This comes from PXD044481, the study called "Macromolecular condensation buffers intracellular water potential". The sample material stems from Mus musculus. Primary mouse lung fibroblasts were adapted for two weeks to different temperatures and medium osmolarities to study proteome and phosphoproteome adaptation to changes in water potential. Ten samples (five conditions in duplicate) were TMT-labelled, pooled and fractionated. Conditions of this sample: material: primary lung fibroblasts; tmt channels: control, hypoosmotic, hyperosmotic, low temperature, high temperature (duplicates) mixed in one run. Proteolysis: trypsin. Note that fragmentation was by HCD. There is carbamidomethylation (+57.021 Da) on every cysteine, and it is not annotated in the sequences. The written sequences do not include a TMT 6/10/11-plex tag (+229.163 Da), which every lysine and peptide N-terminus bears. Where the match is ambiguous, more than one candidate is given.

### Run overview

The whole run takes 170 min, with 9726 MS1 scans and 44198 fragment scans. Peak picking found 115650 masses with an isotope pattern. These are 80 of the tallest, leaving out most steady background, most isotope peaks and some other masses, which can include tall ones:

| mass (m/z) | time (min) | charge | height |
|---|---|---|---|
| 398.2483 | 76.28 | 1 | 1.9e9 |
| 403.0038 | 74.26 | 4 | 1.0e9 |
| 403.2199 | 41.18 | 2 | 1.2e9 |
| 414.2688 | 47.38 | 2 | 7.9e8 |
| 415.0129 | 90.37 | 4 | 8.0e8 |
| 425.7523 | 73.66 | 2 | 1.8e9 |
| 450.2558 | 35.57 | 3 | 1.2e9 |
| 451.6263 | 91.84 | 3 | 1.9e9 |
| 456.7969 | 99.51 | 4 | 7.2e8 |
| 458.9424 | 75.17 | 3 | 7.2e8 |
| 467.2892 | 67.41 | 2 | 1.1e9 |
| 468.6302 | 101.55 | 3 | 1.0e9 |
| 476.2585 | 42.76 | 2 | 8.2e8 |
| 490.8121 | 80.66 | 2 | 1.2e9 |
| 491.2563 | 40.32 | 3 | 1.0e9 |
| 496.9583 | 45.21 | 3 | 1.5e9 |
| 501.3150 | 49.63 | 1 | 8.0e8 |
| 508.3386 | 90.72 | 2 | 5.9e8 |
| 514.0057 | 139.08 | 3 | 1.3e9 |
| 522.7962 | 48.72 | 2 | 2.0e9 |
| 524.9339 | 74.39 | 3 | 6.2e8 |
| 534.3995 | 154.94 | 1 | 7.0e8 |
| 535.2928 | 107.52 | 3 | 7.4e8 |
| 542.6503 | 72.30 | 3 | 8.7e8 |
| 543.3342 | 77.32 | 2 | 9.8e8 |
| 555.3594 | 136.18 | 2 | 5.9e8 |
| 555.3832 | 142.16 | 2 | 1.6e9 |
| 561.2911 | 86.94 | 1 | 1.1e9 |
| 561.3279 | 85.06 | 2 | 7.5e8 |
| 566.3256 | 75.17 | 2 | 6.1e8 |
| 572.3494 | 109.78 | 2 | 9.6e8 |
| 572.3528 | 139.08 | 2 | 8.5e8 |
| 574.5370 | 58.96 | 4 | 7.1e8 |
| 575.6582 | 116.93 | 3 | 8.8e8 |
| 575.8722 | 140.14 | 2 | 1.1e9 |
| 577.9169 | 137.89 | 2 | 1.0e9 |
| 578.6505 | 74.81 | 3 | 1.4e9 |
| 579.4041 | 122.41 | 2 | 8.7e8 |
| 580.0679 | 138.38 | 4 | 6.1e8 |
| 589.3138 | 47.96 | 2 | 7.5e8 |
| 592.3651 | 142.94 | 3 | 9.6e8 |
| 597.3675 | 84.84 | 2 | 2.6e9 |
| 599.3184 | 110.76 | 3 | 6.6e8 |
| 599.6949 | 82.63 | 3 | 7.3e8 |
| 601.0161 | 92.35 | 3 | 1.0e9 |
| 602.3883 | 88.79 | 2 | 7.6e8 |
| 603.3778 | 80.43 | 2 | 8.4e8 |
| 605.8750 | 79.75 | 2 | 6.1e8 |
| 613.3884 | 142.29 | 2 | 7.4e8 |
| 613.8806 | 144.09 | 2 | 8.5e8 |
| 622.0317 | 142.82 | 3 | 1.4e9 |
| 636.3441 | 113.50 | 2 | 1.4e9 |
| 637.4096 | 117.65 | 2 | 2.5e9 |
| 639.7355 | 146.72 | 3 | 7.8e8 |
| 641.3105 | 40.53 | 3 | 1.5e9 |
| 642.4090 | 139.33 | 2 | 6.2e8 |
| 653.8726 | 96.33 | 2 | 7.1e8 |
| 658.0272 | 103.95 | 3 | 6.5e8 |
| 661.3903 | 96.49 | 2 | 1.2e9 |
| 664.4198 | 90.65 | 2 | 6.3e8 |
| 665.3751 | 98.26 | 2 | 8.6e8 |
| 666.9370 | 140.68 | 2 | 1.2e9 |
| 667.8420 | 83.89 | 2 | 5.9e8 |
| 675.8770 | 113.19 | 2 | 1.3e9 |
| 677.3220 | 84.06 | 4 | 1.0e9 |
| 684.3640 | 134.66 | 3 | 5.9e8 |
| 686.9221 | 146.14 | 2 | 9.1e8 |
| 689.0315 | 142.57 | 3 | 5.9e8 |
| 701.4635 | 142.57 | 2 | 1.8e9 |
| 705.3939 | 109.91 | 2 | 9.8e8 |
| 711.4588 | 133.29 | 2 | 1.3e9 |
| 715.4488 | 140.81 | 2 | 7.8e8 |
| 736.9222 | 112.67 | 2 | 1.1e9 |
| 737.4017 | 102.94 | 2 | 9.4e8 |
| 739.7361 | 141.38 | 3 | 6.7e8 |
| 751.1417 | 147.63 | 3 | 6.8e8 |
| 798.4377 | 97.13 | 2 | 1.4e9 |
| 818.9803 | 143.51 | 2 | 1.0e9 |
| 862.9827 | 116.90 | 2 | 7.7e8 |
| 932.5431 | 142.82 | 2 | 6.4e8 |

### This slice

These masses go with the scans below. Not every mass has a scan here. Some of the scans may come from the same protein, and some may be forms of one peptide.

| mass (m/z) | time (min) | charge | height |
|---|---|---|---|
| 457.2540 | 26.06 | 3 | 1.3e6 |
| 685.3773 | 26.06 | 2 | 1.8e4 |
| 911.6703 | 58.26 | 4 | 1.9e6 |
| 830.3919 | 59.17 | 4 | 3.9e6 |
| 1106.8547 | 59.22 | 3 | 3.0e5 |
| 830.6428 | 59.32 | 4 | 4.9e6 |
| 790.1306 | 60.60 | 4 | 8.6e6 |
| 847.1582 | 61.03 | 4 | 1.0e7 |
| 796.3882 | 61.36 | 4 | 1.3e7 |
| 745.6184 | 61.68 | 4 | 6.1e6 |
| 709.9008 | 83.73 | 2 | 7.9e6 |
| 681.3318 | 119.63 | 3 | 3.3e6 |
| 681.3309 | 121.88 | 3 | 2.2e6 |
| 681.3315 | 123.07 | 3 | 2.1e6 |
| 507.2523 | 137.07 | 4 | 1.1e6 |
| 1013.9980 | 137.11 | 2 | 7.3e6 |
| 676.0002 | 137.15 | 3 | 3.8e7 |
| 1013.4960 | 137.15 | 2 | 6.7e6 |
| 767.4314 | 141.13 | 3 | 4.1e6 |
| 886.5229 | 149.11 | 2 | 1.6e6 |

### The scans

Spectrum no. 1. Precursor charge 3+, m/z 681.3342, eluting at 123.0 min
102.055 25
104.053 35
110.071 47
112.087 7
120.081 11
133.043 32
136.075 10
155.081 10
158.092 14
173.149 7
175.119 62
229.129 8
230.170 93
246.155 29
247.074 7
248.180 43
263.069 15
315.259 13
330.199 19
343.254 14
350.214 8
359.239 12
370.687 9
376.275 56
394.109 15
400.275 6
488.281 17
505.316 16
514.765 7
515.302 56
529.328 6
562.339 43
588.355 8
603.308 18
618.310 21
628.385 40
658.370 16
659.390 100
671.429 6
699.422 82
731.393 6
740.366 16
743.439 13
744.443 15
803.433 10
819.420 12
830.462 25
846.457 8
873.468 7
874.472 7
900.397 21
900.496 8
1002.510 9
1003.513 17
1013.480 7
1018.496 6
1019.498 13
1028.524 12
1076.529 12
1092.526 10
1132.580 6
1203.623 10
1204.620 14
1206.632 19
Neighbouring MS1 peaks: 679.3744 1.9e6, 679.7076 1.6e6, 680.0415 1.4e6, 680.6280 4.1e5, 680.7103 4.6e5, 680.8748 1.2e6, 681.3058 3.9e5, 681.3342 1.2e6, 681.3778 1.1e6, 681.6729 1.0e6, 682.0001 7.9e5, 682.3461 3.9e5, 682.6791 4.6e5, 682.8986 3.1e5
Candidate sequences:
  GLDIAMMDM(ox)CPGEK	45%
  GLDIAMM(ox)DMCPGEK	40%
  GLDIAM(ox)MDMCPGEK	15%
Protein: Peptidyl-prolyl cis-trans isomerase FKBP7 (Fkbp7, O54998)
Fragment ions (first sequence): 102.055 [immonium E], 104.053 [immonium M], 133.043 [immonium C(cam)], 230.170 [whole tag], 330.199 [y4++], 376.275 [y1], 394.109 [internal MDM(ox)], 400.275 [b2], 505.316 [y2], 515.302 [b3], 562.339 [y3], 628.385 [b4], 659.390 [y4], 671.429 [a5], 699.422 [b5], 819.420 [y5], 830.462 [b6], 1076.529 [b8]
Probably co-isolated: ICDIAAELAR, charge 2, m/z 680.88; its peaks: 175.119 [y1], 246.155 [y2], 359.239 [y3], 488.281 [y4], 618.310 [b3], 731.393 [b4], 743.439 [y7], 873.468 [b6], 1002.510 [b7], 1018.496 [y9]

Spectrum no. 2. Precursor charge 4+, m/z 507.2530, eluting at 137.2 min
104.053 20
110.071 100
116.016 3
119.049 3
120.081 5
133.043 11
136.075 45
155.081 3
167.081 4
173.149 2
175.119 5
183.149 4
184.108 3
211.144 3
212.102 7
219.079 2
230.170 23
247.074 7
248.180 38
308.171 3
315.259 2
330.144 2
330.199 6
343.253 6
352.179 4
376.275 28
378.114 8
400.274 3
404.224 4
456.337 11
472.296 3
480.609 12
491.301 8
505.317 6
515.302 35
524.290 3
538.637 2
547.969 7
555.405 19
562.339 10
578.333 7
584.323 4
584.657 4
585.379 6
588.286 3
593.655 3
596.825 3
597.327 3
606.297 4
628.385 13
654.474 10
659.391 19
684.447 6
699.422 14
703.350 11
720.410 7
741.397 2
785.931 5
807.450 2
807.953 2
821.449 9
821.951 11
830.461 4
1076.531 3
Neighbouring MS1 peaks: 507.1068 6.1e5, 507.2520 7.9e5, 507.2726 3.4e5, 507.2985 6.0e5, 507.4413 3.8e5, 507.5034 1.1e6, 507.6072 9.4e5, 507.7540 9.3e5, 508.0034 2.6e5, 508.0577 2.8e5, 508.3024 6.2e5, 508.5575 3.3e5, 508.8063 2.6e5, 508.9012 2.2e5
Candidate sequences:
  GLDIAMMDMCPGEK	99%
Protein: Peptidyl-prolyl cis-trans isomerase FKBP7 (Fkbp7, O54998)
Fragment ions: 104.053 [immonium M], 133.043 [immonium C(cam)], 230.170 [whole tag], 330.199 [y4++], 376.275 [y1], 378.114 [internal MMD], 400.274 [b2], 505.317 [y2], 515.302 [b3], 562.339 [y3], 628.385 [b4], 659.391 [y4], 699.422 [b5], 830.461 [b6], 1076.531 [b8]

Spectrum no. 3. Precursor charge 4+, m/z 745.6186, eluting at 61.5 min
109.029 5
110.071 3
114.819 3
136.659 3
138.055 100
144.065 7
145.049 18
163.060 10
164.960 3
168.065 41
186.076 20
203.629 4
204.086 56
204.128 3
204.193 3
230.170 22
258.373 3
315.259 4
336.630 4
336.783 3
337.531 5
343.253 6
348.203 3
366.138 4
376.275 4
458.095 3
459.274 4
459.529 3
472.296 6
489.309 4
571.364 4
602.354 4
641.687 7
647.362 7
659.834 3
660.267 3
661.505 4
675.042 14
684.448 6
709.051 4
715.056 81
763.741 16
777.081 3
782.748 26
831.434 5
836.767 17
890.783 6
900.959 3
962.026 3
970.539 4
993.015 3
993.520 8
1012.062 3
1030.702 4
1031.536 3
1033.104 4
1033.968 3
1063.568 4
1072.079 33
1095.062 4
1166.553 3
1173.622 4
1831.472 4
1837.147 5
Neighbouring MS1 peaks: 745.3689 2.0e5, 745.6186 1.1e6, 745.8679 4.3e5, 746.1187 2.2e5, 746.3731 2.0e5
Candidate sequences:
  IEVLHRPEN(HexNAc2Hex3Fuc1)CSK isolated at M+1	90%
Protein: Peptidyl-prolyl cis-trans isomerase FKBP7 (Fkbp7, O54998)
Fragment ions: 110.071 [immonium H], 138.055 [HexNAc fragment], 144.065 [HexNAc fragment], 168.065 [HexNAc-2H2O], 186.076 [HexNAc-H2O], 204.086 [HexNAc], 230.170 [whole tag], 315.259 [a1], 343.253 [b1], 366.138 [HexHexNAc], 376.275 [y1], 472.296 [b2], 489.309 [b6++], 571.364 [b3], 602.354 [b8++], 647.362 [Y0+++], 684.448 [b4], 715.056 [Y1+++], 763.741 [Y1+Fuc+++], 782.748 [Y2+++], 831.434 [Y2+Fuc+++], 836.767 [Y3+++], 890.783 [Y4+++], 970.539 [Y0++], 1072.079 [Y1++], 1173.622 [Y2++]

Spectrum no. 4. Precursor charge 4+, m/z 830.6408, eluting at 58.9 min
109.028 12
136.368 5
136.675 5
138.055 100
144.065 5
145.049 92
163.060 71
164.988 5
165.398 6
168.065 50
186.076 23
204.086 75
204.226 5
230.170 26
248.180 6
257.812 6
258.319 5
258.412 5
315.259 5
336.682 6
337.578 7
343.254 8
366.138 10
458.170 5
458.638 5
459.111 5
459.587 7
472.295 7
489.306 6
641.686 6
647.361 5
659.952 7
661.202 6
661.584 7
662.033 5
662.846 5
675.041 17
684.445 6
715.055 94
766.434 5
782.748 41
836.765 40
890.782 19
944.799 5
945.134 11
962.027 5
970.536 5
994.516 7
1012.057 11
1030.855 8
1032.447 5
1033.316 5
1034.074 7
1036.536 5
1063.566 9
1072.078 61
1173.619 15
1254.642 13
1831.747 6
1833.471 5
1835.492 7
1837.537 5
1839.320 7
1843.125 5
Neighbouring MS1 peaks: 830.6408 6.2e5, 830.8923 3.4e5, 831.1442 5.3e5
Candidate sequences:
  IEVLHRPEN(HexNAc2Hex6)CSK isolated at M+1	90%
Protein: Peptidyl-prolyl cis-trans isomerase FKBP7 (Fkbp7, O54998)
Fragment ions: 138.055 [HexNAc fragment], 144.065 [HexNAc fragment], 168.065 [HexNAc-2H2O], 186.076 [HexNAc-H2O], 204.086 [HexNAc], 230.170 [whole tag], 315.259 [a1], 343.254 [b1], 366.138 [HexHexNAc], 472.295 [b2], 489.306 [b6++], 647.361 [Y0+++], 684.445 [b4], 715.055 [Y1+++], 782.748 [Y2+++], 836.765 [Y3+++], 890.782 [Y4+++], 944.799 [Y5+++], 945.134 [Y5+++ isotope], 970.536 [Y0++], 1072.078 [Y1++], 1173.619 [Y2++], 1254.642 [Y3++]

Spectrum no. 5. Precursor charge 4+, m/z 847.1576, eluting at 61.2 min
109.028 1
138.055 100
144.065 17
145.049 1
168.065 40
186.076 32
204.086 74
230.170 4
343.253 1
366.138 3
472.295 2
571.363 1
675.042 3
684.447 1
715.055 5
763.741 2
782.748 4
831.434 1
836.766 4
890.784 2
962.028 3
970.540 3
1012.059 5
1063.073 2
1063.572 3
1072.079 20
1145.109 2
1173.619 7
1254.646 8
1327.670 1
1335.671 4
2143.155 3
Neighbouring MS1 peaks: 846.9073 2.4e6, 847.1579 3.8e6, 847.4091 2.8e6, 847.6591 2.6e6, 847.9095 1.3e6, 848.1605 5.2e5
Candidate sequences:
  IEVLHRPEN(HexNAc4Hex3Fuc1)CSK isolated at M+1	90%
Protein: Peptidyl-prolyl cis-trans isomerase FKBP7 (Fkbp7, O54998)
Fragment ions: 138.055 [HexNAc fragment], 144.065 [HexNAc fragment], 168.065 [HexNAc-2H2O], 186.076 [HexNAc-H2O], 204.086 [HexNAc], 230.170 [whole tag], 343.253 [b1], 366.138 [HexHexNAc], 472.295 [b2], 571.363 [b3], 684.447 [b4], 715.055 [Y1+++], 763.741 [Y1+Fuc+++], 782.748 [Y2+++], 831.434 [Y2+Fuc+++], 836.766 [Y3+++], 890.784 [Y4+++], 970.540 [Y0++], 1072.079 [Y1++], 1145.109 [Y1+Fuc++], 1173.619 [Y2++], 1254.646 [Y3++], 1335.671 [Y4++], 2143.155 [Y1]

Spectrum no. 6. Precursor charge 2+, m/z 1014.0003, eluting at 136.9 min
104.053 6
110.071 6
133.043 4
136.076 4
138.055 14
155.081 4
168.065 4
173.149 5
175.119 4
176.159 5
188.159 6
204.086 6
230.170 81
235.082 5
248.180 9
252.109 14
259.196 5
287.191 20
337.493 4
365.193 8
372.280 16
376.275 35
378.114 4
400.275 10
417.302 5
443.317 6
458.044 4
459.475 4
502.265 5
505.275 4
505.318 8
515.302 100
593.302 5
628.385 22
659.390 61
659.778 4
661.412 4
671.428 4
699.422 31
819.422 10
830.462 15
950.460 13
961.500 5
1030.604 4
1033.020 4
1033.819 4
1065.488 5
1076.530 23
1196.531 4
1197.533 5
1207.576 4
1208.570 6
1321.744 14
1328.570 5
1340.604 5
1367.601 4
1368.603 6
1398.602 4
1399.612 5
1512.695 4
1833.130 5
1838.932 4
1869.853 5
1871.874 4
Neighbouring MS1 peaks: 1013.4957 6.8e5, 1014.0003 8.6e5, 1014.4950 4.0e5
Candidate sequences:
  GLDIAMMDMCPGEK isolated at M+1	99%
Protein: Peptidyl-prolyl cis-trans isomerase FKBP7 (Fkbp7, O54998)
Fragment ions: 104.053 [immonium M], 133.043 [immonium C(cam)], 155.081 [internal PG], 230.170 [whole tag], 259.196 [a1], 287.191 [b1], 372.280 [a2], 376.275 [y1], 378.114 [internal MMD], 400.275 [b2], 505.318 [y2], 515.302 [b3], 628.385 [b4], 659.390 [y4], 671.428 [a5], 699.422 [b5], 819.422 [y5], 830.462 [b6], 950.460 [y6], 961.500 [b7], 1065.488 [y7], 1076.530 [b8], 1196.531 [y8], 1197.533 [y8 isotope], 1207.576 [b9], 1208.570 [b9 isotope], 1367.601 [b10], 1368.603 [b10 isotope], 1398.602 [y10], 1399.612 [y10 isotope]

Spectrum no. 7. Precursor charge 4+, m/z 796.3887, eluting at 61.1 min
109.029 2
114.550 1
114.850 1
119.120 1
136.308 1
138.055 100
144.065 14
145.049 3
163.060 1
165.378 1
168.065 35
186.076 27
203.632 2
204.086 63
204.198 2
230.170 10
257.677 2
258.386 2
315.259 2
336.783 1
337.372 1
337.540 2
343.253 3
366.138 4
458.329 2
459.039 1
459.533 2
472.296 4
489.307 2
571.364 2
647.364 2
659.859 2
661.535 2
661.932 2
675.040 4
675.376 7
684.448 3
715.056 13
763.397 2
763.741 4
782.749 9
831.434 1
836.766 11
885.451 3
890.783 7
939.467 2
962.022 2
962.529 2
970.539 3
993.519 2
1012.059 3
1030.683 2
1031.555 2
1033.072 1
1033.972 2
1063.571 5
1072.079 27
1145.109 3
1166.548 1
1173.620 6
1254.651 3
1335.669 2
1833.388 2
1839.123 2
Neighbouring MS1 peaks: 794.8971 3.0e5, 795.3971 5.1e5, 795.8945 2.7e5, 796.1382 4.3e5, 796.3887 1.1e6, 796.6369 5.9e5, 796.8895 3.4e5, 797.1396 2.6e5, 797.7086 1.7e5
Candidate sequences:
  IEVLHRPEN(HexNAc3Hex3Fuc1)CSK isolated at M+1	90%
Protein: Peptidyl-prolyl cis-trans isomerase FKBP7 (Fkbp7, O54998)
Fragment ions: 138.055 [HexNAc fragment], 144.065 [HexNAc fragment], 168.065 [HexNAc-2H2O], 186.076 [HexNAc-H2O], 204.086 [HexNAc], 230.170 [whole tag], 315.259 [a1], 343.253 [b1], 366.138 [HexHexNAc], 472.296 [b2], 489.307 [b6++], 571.364 [b3], 647.364 [Y0+++], 684.448 [b4], 715.056 [Y1+++], 763.741 [Y1+Fuc+++], 782.749 [Y2+++], 831.434 [Y2+Fuc+++], 836.766 [Y3+++], 890.783 [Y4+++], 970.539 [Y0++], 1072.079 [Y1++], 1145.109 [Y1+Fuc++], 1173.620 [Y2++], 1254.651 [Y3++], 1335.669 [Y4++]

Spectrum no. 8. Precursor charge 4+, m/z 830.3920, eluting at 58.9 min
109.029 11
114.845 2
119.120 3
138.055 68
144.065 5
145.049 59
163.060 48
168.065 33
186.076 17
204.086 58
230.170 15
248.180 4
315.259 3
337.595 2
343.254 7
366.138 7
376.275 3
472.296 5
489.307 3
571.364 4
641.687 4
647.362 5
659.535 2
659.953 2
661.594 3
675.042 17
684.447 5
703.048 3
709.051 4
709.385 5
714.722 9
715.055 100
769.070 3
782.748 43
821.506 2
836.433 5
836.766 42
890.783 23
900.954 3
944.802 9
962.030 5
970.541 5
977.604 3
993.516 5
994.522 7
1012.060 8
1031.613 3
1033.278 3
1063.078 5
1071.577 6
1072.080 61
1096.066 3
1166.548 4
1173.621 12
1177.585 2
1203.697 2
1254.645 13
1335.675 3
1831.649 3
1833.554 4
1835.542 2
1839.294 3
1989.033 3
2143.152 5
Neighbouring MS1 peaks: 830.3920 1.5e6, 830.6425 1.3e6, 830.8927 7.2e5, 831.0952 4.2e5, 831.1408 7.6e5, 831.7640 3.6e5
Candidate sequences:
  IEVLHRPEN(HexNAc2Hex6)CSK	90%
Protein: Peptidyl-prolyl cis-trans isomerase FKBP7 (Fkbp7, O54998)
Fragment ions: 138.055 [HexNAc fragment], 144.065 [HexNAc fragment], 168.065 [HexNAc-2H2O], 186.076 [HexNAc-H2O], 204.086 [HexNAc], 230.170 [whole tag], 315.259 [a1], 343.254 [b1], 366.138 [HexHexNAc], 376.275 [y1], 472.296 [b2], 489.307 [b6++], 571.364 [b3], 647.362 [Y0+++], 684.447 [b4], 715.055 [Y1+++], 782.748 [Y2+++], 821.506 [b5], 836.766 [Y3+++], 890.783 [Y4+++], 944.802 [Y5+++], 970.541 [Y0++], 977.604 [b6], 1072.080 [Y1++], 1173.621 [Y2++], 1203.697 [b8], 1254.645 [Y3++], 1335.675 [Y4++], 2143.152 [Y1]

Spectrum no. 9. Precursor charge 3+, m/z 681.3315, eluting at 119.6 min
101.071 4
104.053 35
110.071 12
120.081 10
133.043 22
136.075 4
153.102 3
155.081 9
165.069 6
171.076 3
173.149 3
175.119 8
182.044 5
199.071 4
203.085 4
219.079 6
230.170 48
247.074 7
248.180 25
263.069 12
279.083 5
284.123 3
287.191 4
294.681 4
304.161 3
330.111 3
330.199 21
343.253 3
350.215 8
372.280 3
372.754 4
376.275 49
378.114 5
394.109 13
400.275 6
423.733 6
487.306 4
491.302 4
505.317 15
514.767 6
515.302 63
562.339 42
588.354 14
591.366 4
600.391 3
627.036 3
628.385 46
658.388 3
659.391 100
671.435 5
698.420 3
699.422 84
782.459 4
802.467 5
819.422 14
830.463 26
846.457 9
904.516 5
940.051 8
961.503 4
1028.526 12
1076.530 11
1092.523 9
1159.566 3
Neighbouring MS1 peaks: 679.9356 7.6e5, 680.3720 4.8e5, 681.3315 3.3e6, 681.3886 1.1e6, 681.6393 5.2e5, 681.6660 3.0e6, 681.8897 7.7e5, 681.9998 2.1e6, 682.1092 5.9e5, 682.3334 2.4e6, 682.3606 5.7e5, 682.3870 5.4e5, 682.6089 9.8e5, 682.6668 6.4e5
Against scan 2, this peptide measures about 15.99 Da heavier. The peaks in common include scan 2's b5, b6, b8, y1, y2, y3, y4 and y4++.
Candidate sequences:
  GLDIAMMDM(ox)CPGEK	70%
  GLDIAM(ox)MDMCPGEK	25%
  GLDIAMM(ox)DMCPGEK	5%
Protein: Peptidyl-prolyl cis-trans isomerase FKBP7 (Fkbp7, O54998)
Fragment ions (first sequence): 104.053 [immonium M], 133.043 [immonium C(cam)], 155.081 [internal PG], 203.085 [internal AM], 219.079 [internal MD-CO], 230.170 [whole tag], 247.074 [internal MD], 263.069 [internal DM(ox)], 284.123 [internal PGE], 287.191 [b1], 330.199 [y4++], 372.280 [a2], 376.275 [y1], 378.114 [internal MMD], 394.109 [internal MDM(ox)], 400.275 [b2], 487.306 [a3], 505.317 [y2], 515.302 [b3], 562.339 [y3], 600.391 [a4], 628.385 [b4], 659.391 [y4], 699.422 [b5], 802.467 [a6], 819.422 [y5], 830.463 [b6], 961.503 [b7], 1076.530 [b8], 1159.566 [b9-CH4SO]

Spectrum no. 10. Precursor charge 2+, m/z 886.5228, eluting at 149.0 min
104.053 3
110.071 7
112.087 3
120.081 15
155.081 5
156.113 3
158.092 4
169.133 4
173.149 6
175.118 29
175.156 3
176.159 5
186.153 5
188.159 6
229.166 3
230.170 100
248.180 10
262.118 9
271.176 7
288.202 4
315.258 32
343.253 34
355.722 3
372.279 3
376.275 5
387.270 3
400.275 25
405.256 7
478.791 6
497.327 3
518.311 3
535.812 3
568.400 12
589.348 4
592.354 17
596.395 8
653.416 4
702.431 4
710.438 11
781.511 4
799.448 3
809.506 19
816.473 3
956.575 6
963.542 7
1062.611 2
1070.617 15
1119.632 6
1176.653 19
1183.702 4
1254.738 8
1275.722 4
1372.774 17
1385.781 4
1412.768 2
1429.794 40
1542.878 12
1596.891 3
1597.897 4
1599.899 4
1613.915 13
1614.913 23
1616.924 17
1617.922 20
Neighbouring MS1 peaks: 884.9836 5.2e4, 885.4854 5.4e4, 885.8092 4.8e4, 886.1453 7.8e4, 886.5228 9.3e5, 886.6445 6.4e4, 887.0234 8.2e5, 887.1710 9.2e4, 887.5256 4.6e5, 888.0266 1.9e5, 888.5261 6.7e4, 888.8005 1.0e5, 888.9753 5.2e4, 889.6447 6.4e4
Candidate sequences:
  LGPVGGVFNLAMVLR	99%
Protein: Fatty acid synthase (Fasn, P19096)
Fragment ions: 104.053 [immonium M], 112.087 [immonium R-NH3], 120.081 [immonium F], 155.081 [internal GP], 158.092 [y1-NH3], 175.118 [y1], 230.170 [whole tag], 262.118 [internal FN], 271.176 [y2-NH3], 288.202 [y2], 315.258 [a1], 343.253 [b1], 372.279 [a2], 387.270 [y3], 400.275 [b2], 497.327 [b3], 518.311 [y4], 568.400 [a4], 589.348 [y5], 596.395 [b4], 653.416 [b5], 702.431 [y6], 710.438 [b6], 781.511 [a7], 799.448 [y7-NH3], 809.506 [b7], 816.473 [y7], 956.575 [b8], 963.542 [y8], 1062.611 [y9], 1070.617 [b9], 1119.632 [y10], 1176.653 [y11], 1183.702 [b10], 1254.738 [b11], 1275.722 [y12], 1372.774 [y13], 1385.781 [b12], 1412.768 [y14-NH3], 1429.794 [y14]

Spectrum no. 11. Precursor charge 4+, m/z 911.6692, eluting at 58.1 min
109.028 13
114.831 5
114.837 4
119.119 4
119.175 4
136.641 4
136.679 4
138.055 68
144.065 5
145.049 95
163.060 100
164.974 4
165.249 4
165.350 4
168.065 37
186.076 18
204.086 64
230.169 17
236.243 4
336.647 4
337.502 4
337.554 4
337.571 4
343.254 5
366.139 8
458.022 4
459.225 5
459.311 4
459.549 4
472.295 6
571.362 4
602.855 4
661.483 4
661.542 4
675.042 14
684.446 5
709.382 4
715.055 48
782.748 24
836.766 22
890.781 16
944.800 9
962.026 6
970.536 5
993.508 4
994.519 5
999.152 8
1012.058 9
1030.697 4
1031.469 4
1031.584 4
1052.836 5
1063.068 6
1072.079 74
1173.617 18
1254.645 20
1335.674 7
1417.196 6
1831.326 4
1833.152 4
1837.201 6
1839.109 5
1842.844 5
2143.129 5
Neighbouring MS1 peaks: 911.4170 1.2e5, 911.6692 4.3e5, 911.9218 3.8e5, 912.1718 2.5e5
Candidate sequences:
  IEVLHRPEN(HexNAc2Hex8)CSK isolated at M+1	90%
Protein: Peptidyl-prolyl cis-trans isomerase FKBP7 (Fkbp7, O54998)
Fragment ions: 138.055 [HexNAc fragment], 144.065 [HexNAc fragment], 168.065 [HexNAc-2H2O], 186.076 [HexNAc-H2O], 204.086 [HexNAc], 230.169 [whole tag], 343.254 [b1], 366.139 [HexHexNAc], 472.295 [b2], 571.362 [b3], 684.446 [b4], 715.055 [Y1+++], 782.748 [Y2+++], 836.766 [Y3+++], 890.781 [Y4+++], 944.800 [Y5+++], 970.536 [Y0++], 1072.079 [Y1++], 1173.617 [Y2++], 1254.645 [Y3++], 1335.674 [Y4++], 2143.129 [Y1]

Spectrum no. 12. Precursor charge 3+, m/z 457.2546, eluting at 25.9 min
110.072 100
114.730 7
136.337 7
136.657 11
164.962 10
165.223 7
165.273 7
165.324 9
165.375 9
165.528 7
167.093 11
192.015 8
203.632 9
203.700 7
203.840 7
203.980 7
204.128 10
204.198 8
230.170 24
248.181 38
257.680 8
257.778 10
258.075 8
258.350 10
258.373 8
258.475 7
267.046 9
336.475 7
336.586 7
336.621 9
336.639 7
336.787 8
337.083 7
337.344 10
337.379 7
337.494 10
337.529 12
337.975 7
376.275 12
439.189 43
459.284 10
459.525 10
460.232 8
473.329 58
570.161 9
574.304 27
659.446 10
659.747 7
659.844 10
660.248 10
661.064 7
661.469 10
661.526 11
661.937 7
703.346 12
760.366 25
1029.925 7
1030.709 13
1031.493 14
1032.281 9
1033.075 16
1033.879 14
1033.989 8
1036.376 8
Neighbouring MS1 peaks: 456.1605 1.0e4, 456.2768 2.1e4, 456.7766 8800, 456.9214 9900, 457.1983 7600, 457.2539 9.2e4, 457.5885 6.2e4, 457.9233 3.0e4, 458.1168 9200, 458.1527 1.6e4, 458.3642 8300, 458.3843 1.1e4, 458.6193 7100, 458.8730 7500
Candidate sequences:
  TQDEGHPK	99%
Protein: Peptidyl-prolyl cis-trans isomerase FKBP7 (Fkbp7, O54998)
Fragment ions: 110.072 [immonium H], 230.170 [whole tag], 376.275 [y1], 473.329 [y2], 574.304 [b3], 703.346 [b4], 760.366 [b5]

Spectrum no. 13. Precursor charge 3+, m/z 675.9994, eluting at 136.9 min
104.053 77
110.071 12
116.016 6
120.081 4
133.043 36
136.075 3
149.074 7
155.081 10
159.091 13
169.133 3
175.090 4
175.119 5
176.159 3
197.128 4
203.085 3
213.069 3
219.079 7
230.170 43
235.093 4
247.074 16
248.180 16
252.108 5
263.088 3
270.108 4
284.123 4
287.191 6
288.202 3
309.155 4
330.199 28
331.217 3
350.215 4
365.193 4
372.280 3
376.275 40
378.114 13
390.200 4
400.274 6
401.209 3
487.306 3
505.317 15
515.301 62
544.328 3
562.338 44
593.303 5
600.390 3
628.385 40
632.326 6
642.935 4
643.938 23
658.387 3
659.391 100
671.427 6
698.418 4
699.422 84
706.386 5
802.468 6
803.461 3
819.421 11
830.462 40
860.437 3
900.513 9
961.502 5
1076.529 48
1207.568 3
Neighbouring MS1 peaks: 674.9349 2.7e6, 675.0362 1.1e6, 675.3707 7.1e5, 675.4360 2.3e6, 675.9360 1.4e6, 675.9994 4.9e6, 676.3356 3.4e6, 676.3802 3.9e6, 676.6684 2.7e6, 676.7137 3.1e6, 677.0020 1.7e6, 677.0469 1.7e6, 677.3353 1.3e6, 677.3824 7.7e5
The same neutral mass as scan 2, at another charge and at about the same time. Shared peaks include scan 2's b5, b6, b8, y1, y2, y3, y4 and y4++.
Candidate sequences:
  GLDIAMMDMCPGEK	99%
Protein: Peptidyl-prolyl cis-trans isomerase FKBP7 (Fkbp7, O54998)
Fragment ions: 104.053 [immonium M], 133.043 [immonium C(cam)], 155.081 [internal PG], 175.090 [internal AM-CO], 203.085 [internal AM], 219.079 [internal MD-CO], 230.170 [whole tag], 235.093 [internal MM-CO], 247.074 [internal MD], 263.088 [internal MM], 284.123 [internal PGE], 287.191 [b1], 330.199 [y4++], 372.280 [a2], 376.275 [y1], 378.114 [internal MMD], 400.274 [b2], 401.209 [y5-H2O++], 487.306 [a3], 505.317 [y2], 515.301 [b3], 544.328 [y3-H2O], 562.338 [y3], 600.390 [a4], 628.385 [b4], 659.391 [y4], 671.427 [a5], 699.422 [b5], 802.468 [a6], 819.421 [y5], 830.462 [b6], 961.502 [b7], 1076.529 [b8], 1207.568 [b9]

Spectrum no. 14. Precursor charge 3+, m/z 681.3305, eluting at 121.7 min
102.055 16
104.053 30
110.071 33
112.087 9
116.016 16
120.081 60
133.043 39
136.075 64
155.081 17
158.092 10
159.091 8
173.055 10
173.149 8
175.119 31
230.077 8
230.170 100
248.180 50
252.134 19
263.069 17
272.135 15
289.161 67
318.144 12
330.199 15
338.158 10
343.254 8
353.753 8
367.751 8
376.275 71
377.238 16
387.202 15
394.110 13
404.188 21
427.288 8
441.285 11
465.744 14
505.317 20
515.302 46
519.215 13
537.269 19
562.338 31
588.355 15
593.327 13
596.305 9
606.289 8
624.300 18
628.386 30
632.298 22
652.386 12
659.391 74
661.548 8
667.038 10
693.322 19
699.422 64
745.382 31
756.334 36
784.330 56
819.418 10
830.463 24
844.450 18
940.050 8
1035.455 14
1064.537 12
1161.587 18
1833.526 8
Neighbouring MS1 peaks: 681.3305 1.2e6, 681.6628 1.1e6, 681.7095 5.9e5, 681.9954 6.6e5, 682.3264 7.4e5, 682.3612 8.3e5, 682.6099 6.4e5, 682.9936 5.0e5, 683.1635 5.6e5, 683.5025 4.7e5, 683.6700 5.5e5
Against scan 2, the neutral mass is about 15.99 Da heavier. Recurring here: that scan's b4, b5, b6, y1, y2, y3, y4 and y4++.
Candidate sequences:
  GLDIAMM(ox)DMCPGEK	55%
  GLDIAMMDM(ox)CPGEK	45%
Protein: Peptidyl-prolyl cis-trans isomerase FKBP7 (Fkbp7, O54998)
Fragment ions (first sequence): 102.055 [immonium E], 104.053 [immonium M], 133.043 [immonium C(cam)], 230.170 [whole tag], 330.199 [y4++], 376.275 [y1], 394.110 [internal MM(ox)D], 505.317 [y2], 515.302 [b3], 562.338 [y3], 628.386 [b4], 659.391 [y4], 699.422 [b5], 819.418 [y5], 830.463 [b6]

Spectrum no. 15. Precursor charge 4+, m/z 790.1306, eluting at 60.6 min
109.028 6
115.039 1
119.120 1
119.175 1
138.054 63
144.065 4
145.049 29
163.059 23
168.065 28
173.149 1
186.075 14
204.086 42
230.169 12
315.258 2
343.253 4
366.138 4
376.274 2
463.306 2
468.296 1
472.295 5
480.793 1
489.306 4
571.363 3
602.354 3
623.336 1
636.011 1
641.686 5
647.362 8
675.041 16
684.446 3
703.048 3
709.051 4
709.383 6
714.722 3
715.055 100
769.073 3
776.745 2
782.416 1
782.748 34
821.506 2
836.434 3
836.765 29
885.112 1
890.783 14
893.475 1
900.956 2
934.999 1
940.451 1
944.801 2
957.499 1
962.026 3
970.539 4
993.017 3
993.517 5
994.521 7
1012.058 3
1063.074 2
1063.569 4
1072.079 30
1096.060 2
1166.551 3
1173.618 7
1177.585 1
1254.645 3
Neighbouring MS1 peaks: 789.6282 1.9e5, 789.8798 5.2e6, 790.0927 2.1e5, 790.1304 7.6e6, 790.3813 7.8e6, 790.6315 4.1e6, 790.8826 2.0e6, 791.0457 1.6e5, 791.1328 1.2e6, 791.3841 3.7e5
Candidate sequences:
  IEVLHRPEN(HexNAc2Hex5)CSK isolated at M+1	90%
Protein: Peptidyl-prolyl cis-trans isomerase FKBP7 (Fkbp7, O54998)
Fragment ions: 138.054 [HexNAc fragment], 144.065 [HexNAc fragment], 168.065 [HexNAc-2H2O], 186.075 [HexNAc-H2O], 204.086 [HexNAc], 230.169 [whole tag], 315.258 [a1], 343.253 [b1], 366.138 [HexHexNAc], 376.274 [y1], 463.306 [y2], 472.295 [b2], 480.793 [b6-NH3++], 489.306 [b6++], 571.363 [b3], 602.354 [b8++], 623.336 [y3], 647.362 [Y0+++], 684.446 [b4], 715.055 [Y1+++], 782.748 [Y2+++], 821.506 [b5], 836.765 [Y3+++], 890.783 [Y4+++], 944.801 [Y5+++], 970.539 [Y0++], 1072.079 [Y1++], 1173.618 [Y2++], 1254.645 [Y3++]

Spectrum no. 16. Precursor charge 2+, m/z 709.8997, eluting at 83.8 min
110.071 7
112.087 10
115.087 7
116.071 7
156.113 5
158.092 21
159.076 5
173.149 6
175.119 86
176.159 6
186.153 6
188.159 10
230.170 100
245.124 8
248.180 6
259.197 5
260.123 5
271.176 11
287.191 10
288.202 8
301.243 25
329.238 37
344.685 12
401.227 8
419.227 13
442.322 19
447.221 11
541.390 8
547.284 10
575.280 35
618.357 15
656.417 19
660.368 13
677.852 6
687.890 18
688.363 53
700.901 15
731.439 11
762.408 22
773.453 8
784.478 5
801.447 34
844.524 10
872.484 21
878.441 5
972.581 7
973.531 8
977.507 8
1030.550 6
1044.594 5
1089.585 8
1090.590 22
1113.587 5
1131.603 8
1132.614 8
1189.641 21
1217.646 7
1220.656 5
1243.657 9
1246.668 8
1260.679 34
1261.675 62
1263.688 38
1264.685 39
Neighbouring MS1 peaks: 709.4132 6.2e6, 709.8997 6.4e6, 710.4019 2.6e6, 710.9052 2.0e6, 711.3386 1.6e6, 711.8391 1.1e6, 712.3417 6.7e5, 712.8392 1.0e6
Candidate sequences:
  GCQLIATGTLR	99%
Protein: Serine/threonine-protein kinase MRCK beta (Cdc42bpb, Q7TT50)
Fragment ions: 112.087 [immonium R-NH3], 158.092 [y1-NH3], 175.119 [y1], 230.170 [whole tag], 259.197 [a1], 260.123 [internal TGT], 271.176 [y2-NH3], 287.191 [b1], 288.202 [y2], 419.227 [a2], 447.221 [b2], 547.284 [a3], 575.280 [b3], 618.357 [y6], 660.368 [a4], 688.363 [b4], 700.901 [precursor-H2O++], 731.439 [y7], 773.453 [a5], 801.447 [b5], 844.524 [y8], 872.484 [b6], 972.581 [y9], 973.531 [b7], 1030.550 [b8], 1113.587 [b9-H2O], 1131.603 [b9], 1132.614 [y10]

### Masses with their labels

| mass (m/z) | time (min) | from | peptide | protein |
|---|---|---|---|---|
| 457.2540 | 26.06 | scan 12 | TQDEGHPK | Fkbp7 |
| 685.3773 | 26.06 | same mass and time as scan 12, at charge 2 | TQDEGHPK | Fkbp7 |
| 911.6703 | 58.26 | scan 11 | IEVLHRPEN(HexNAc2Hex8)CSK isolated at M+1 | Fkbp7 |
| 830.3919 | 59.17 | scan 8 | IEVLHRPEN(HexNAc2Hex6)CSK | Fkbp7 |
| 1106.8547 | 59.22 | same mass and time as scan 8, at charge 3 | IEVLHRPEN(HexNAc2Hex6)CSK | Fkbp7 |
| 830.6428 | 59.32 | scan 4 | IEVLHRPEN(HexNAc2Hex6)CSK isolated at M+1 | Fkbp7 |
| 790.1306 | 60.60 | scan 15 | IEVLHRPEN(HexNAc2Hex5)CSK isolated at M+1 | Fkbp7 |
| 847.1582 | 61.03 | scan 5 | IEVLHRPEN(HexNAc4Hex3Fuc1)CSK isolated at M+1 | Fkbp7 |
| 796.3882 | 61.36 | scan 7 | IEVLHRPEN(HexNAc3Hex3Fuc1)CSK isolated at M+1 | Fkbp7 |
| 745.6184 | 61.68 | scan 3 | IEVLHRPEN(HexNAc2Hex3Fuc1)CSK isolated at M+1 | Fkbp7 |
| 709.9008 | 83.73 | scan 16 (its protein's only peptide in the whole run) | GCQLIATGTLR | Cdc42bpb (rests on one peptide) |
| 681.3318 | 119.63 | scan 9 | GLDIAMMDM(ox)CPGEK (site uncertain) | Fkbp7 |
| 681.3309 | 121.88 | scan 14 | GLDIAMM(ox)DMCPGEK (site uncertain) | Fkbp7 |
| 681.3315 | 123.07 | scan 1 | GLDIAMMDM(ox)CPGEK (site uncertain) | Fkbp7 |
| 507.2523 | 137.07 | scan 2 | GLDIAMMDMCPGEK | Fkbp7 |
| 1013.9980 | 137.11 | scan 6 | GLDIAMMDMCPGEK isolated at M+1 | Fkbp7 |
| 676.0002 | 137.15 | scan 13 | GLDIAMMDMCPGEK | Fkbp7 |
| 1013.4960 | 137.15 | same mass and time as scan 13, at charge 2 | GLDIAMMDMCPGEK | Fkbp7 |
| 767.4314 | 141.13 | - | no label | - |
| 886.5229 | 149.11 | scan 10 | LGPVGGVFNLAMVLR | Fasn |

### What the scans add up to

- Scans 1, 2, 3, 4, 5, 6, 7, 8, 9, 11, 12, 13, 14 and 15: 3 peptides of Peptidyl-prolyl cis-trans isomerase FKBP7 (Fkbp7, O54998). These scans cover residues 33-44, 72-79 and 91-104 of its 218 residues.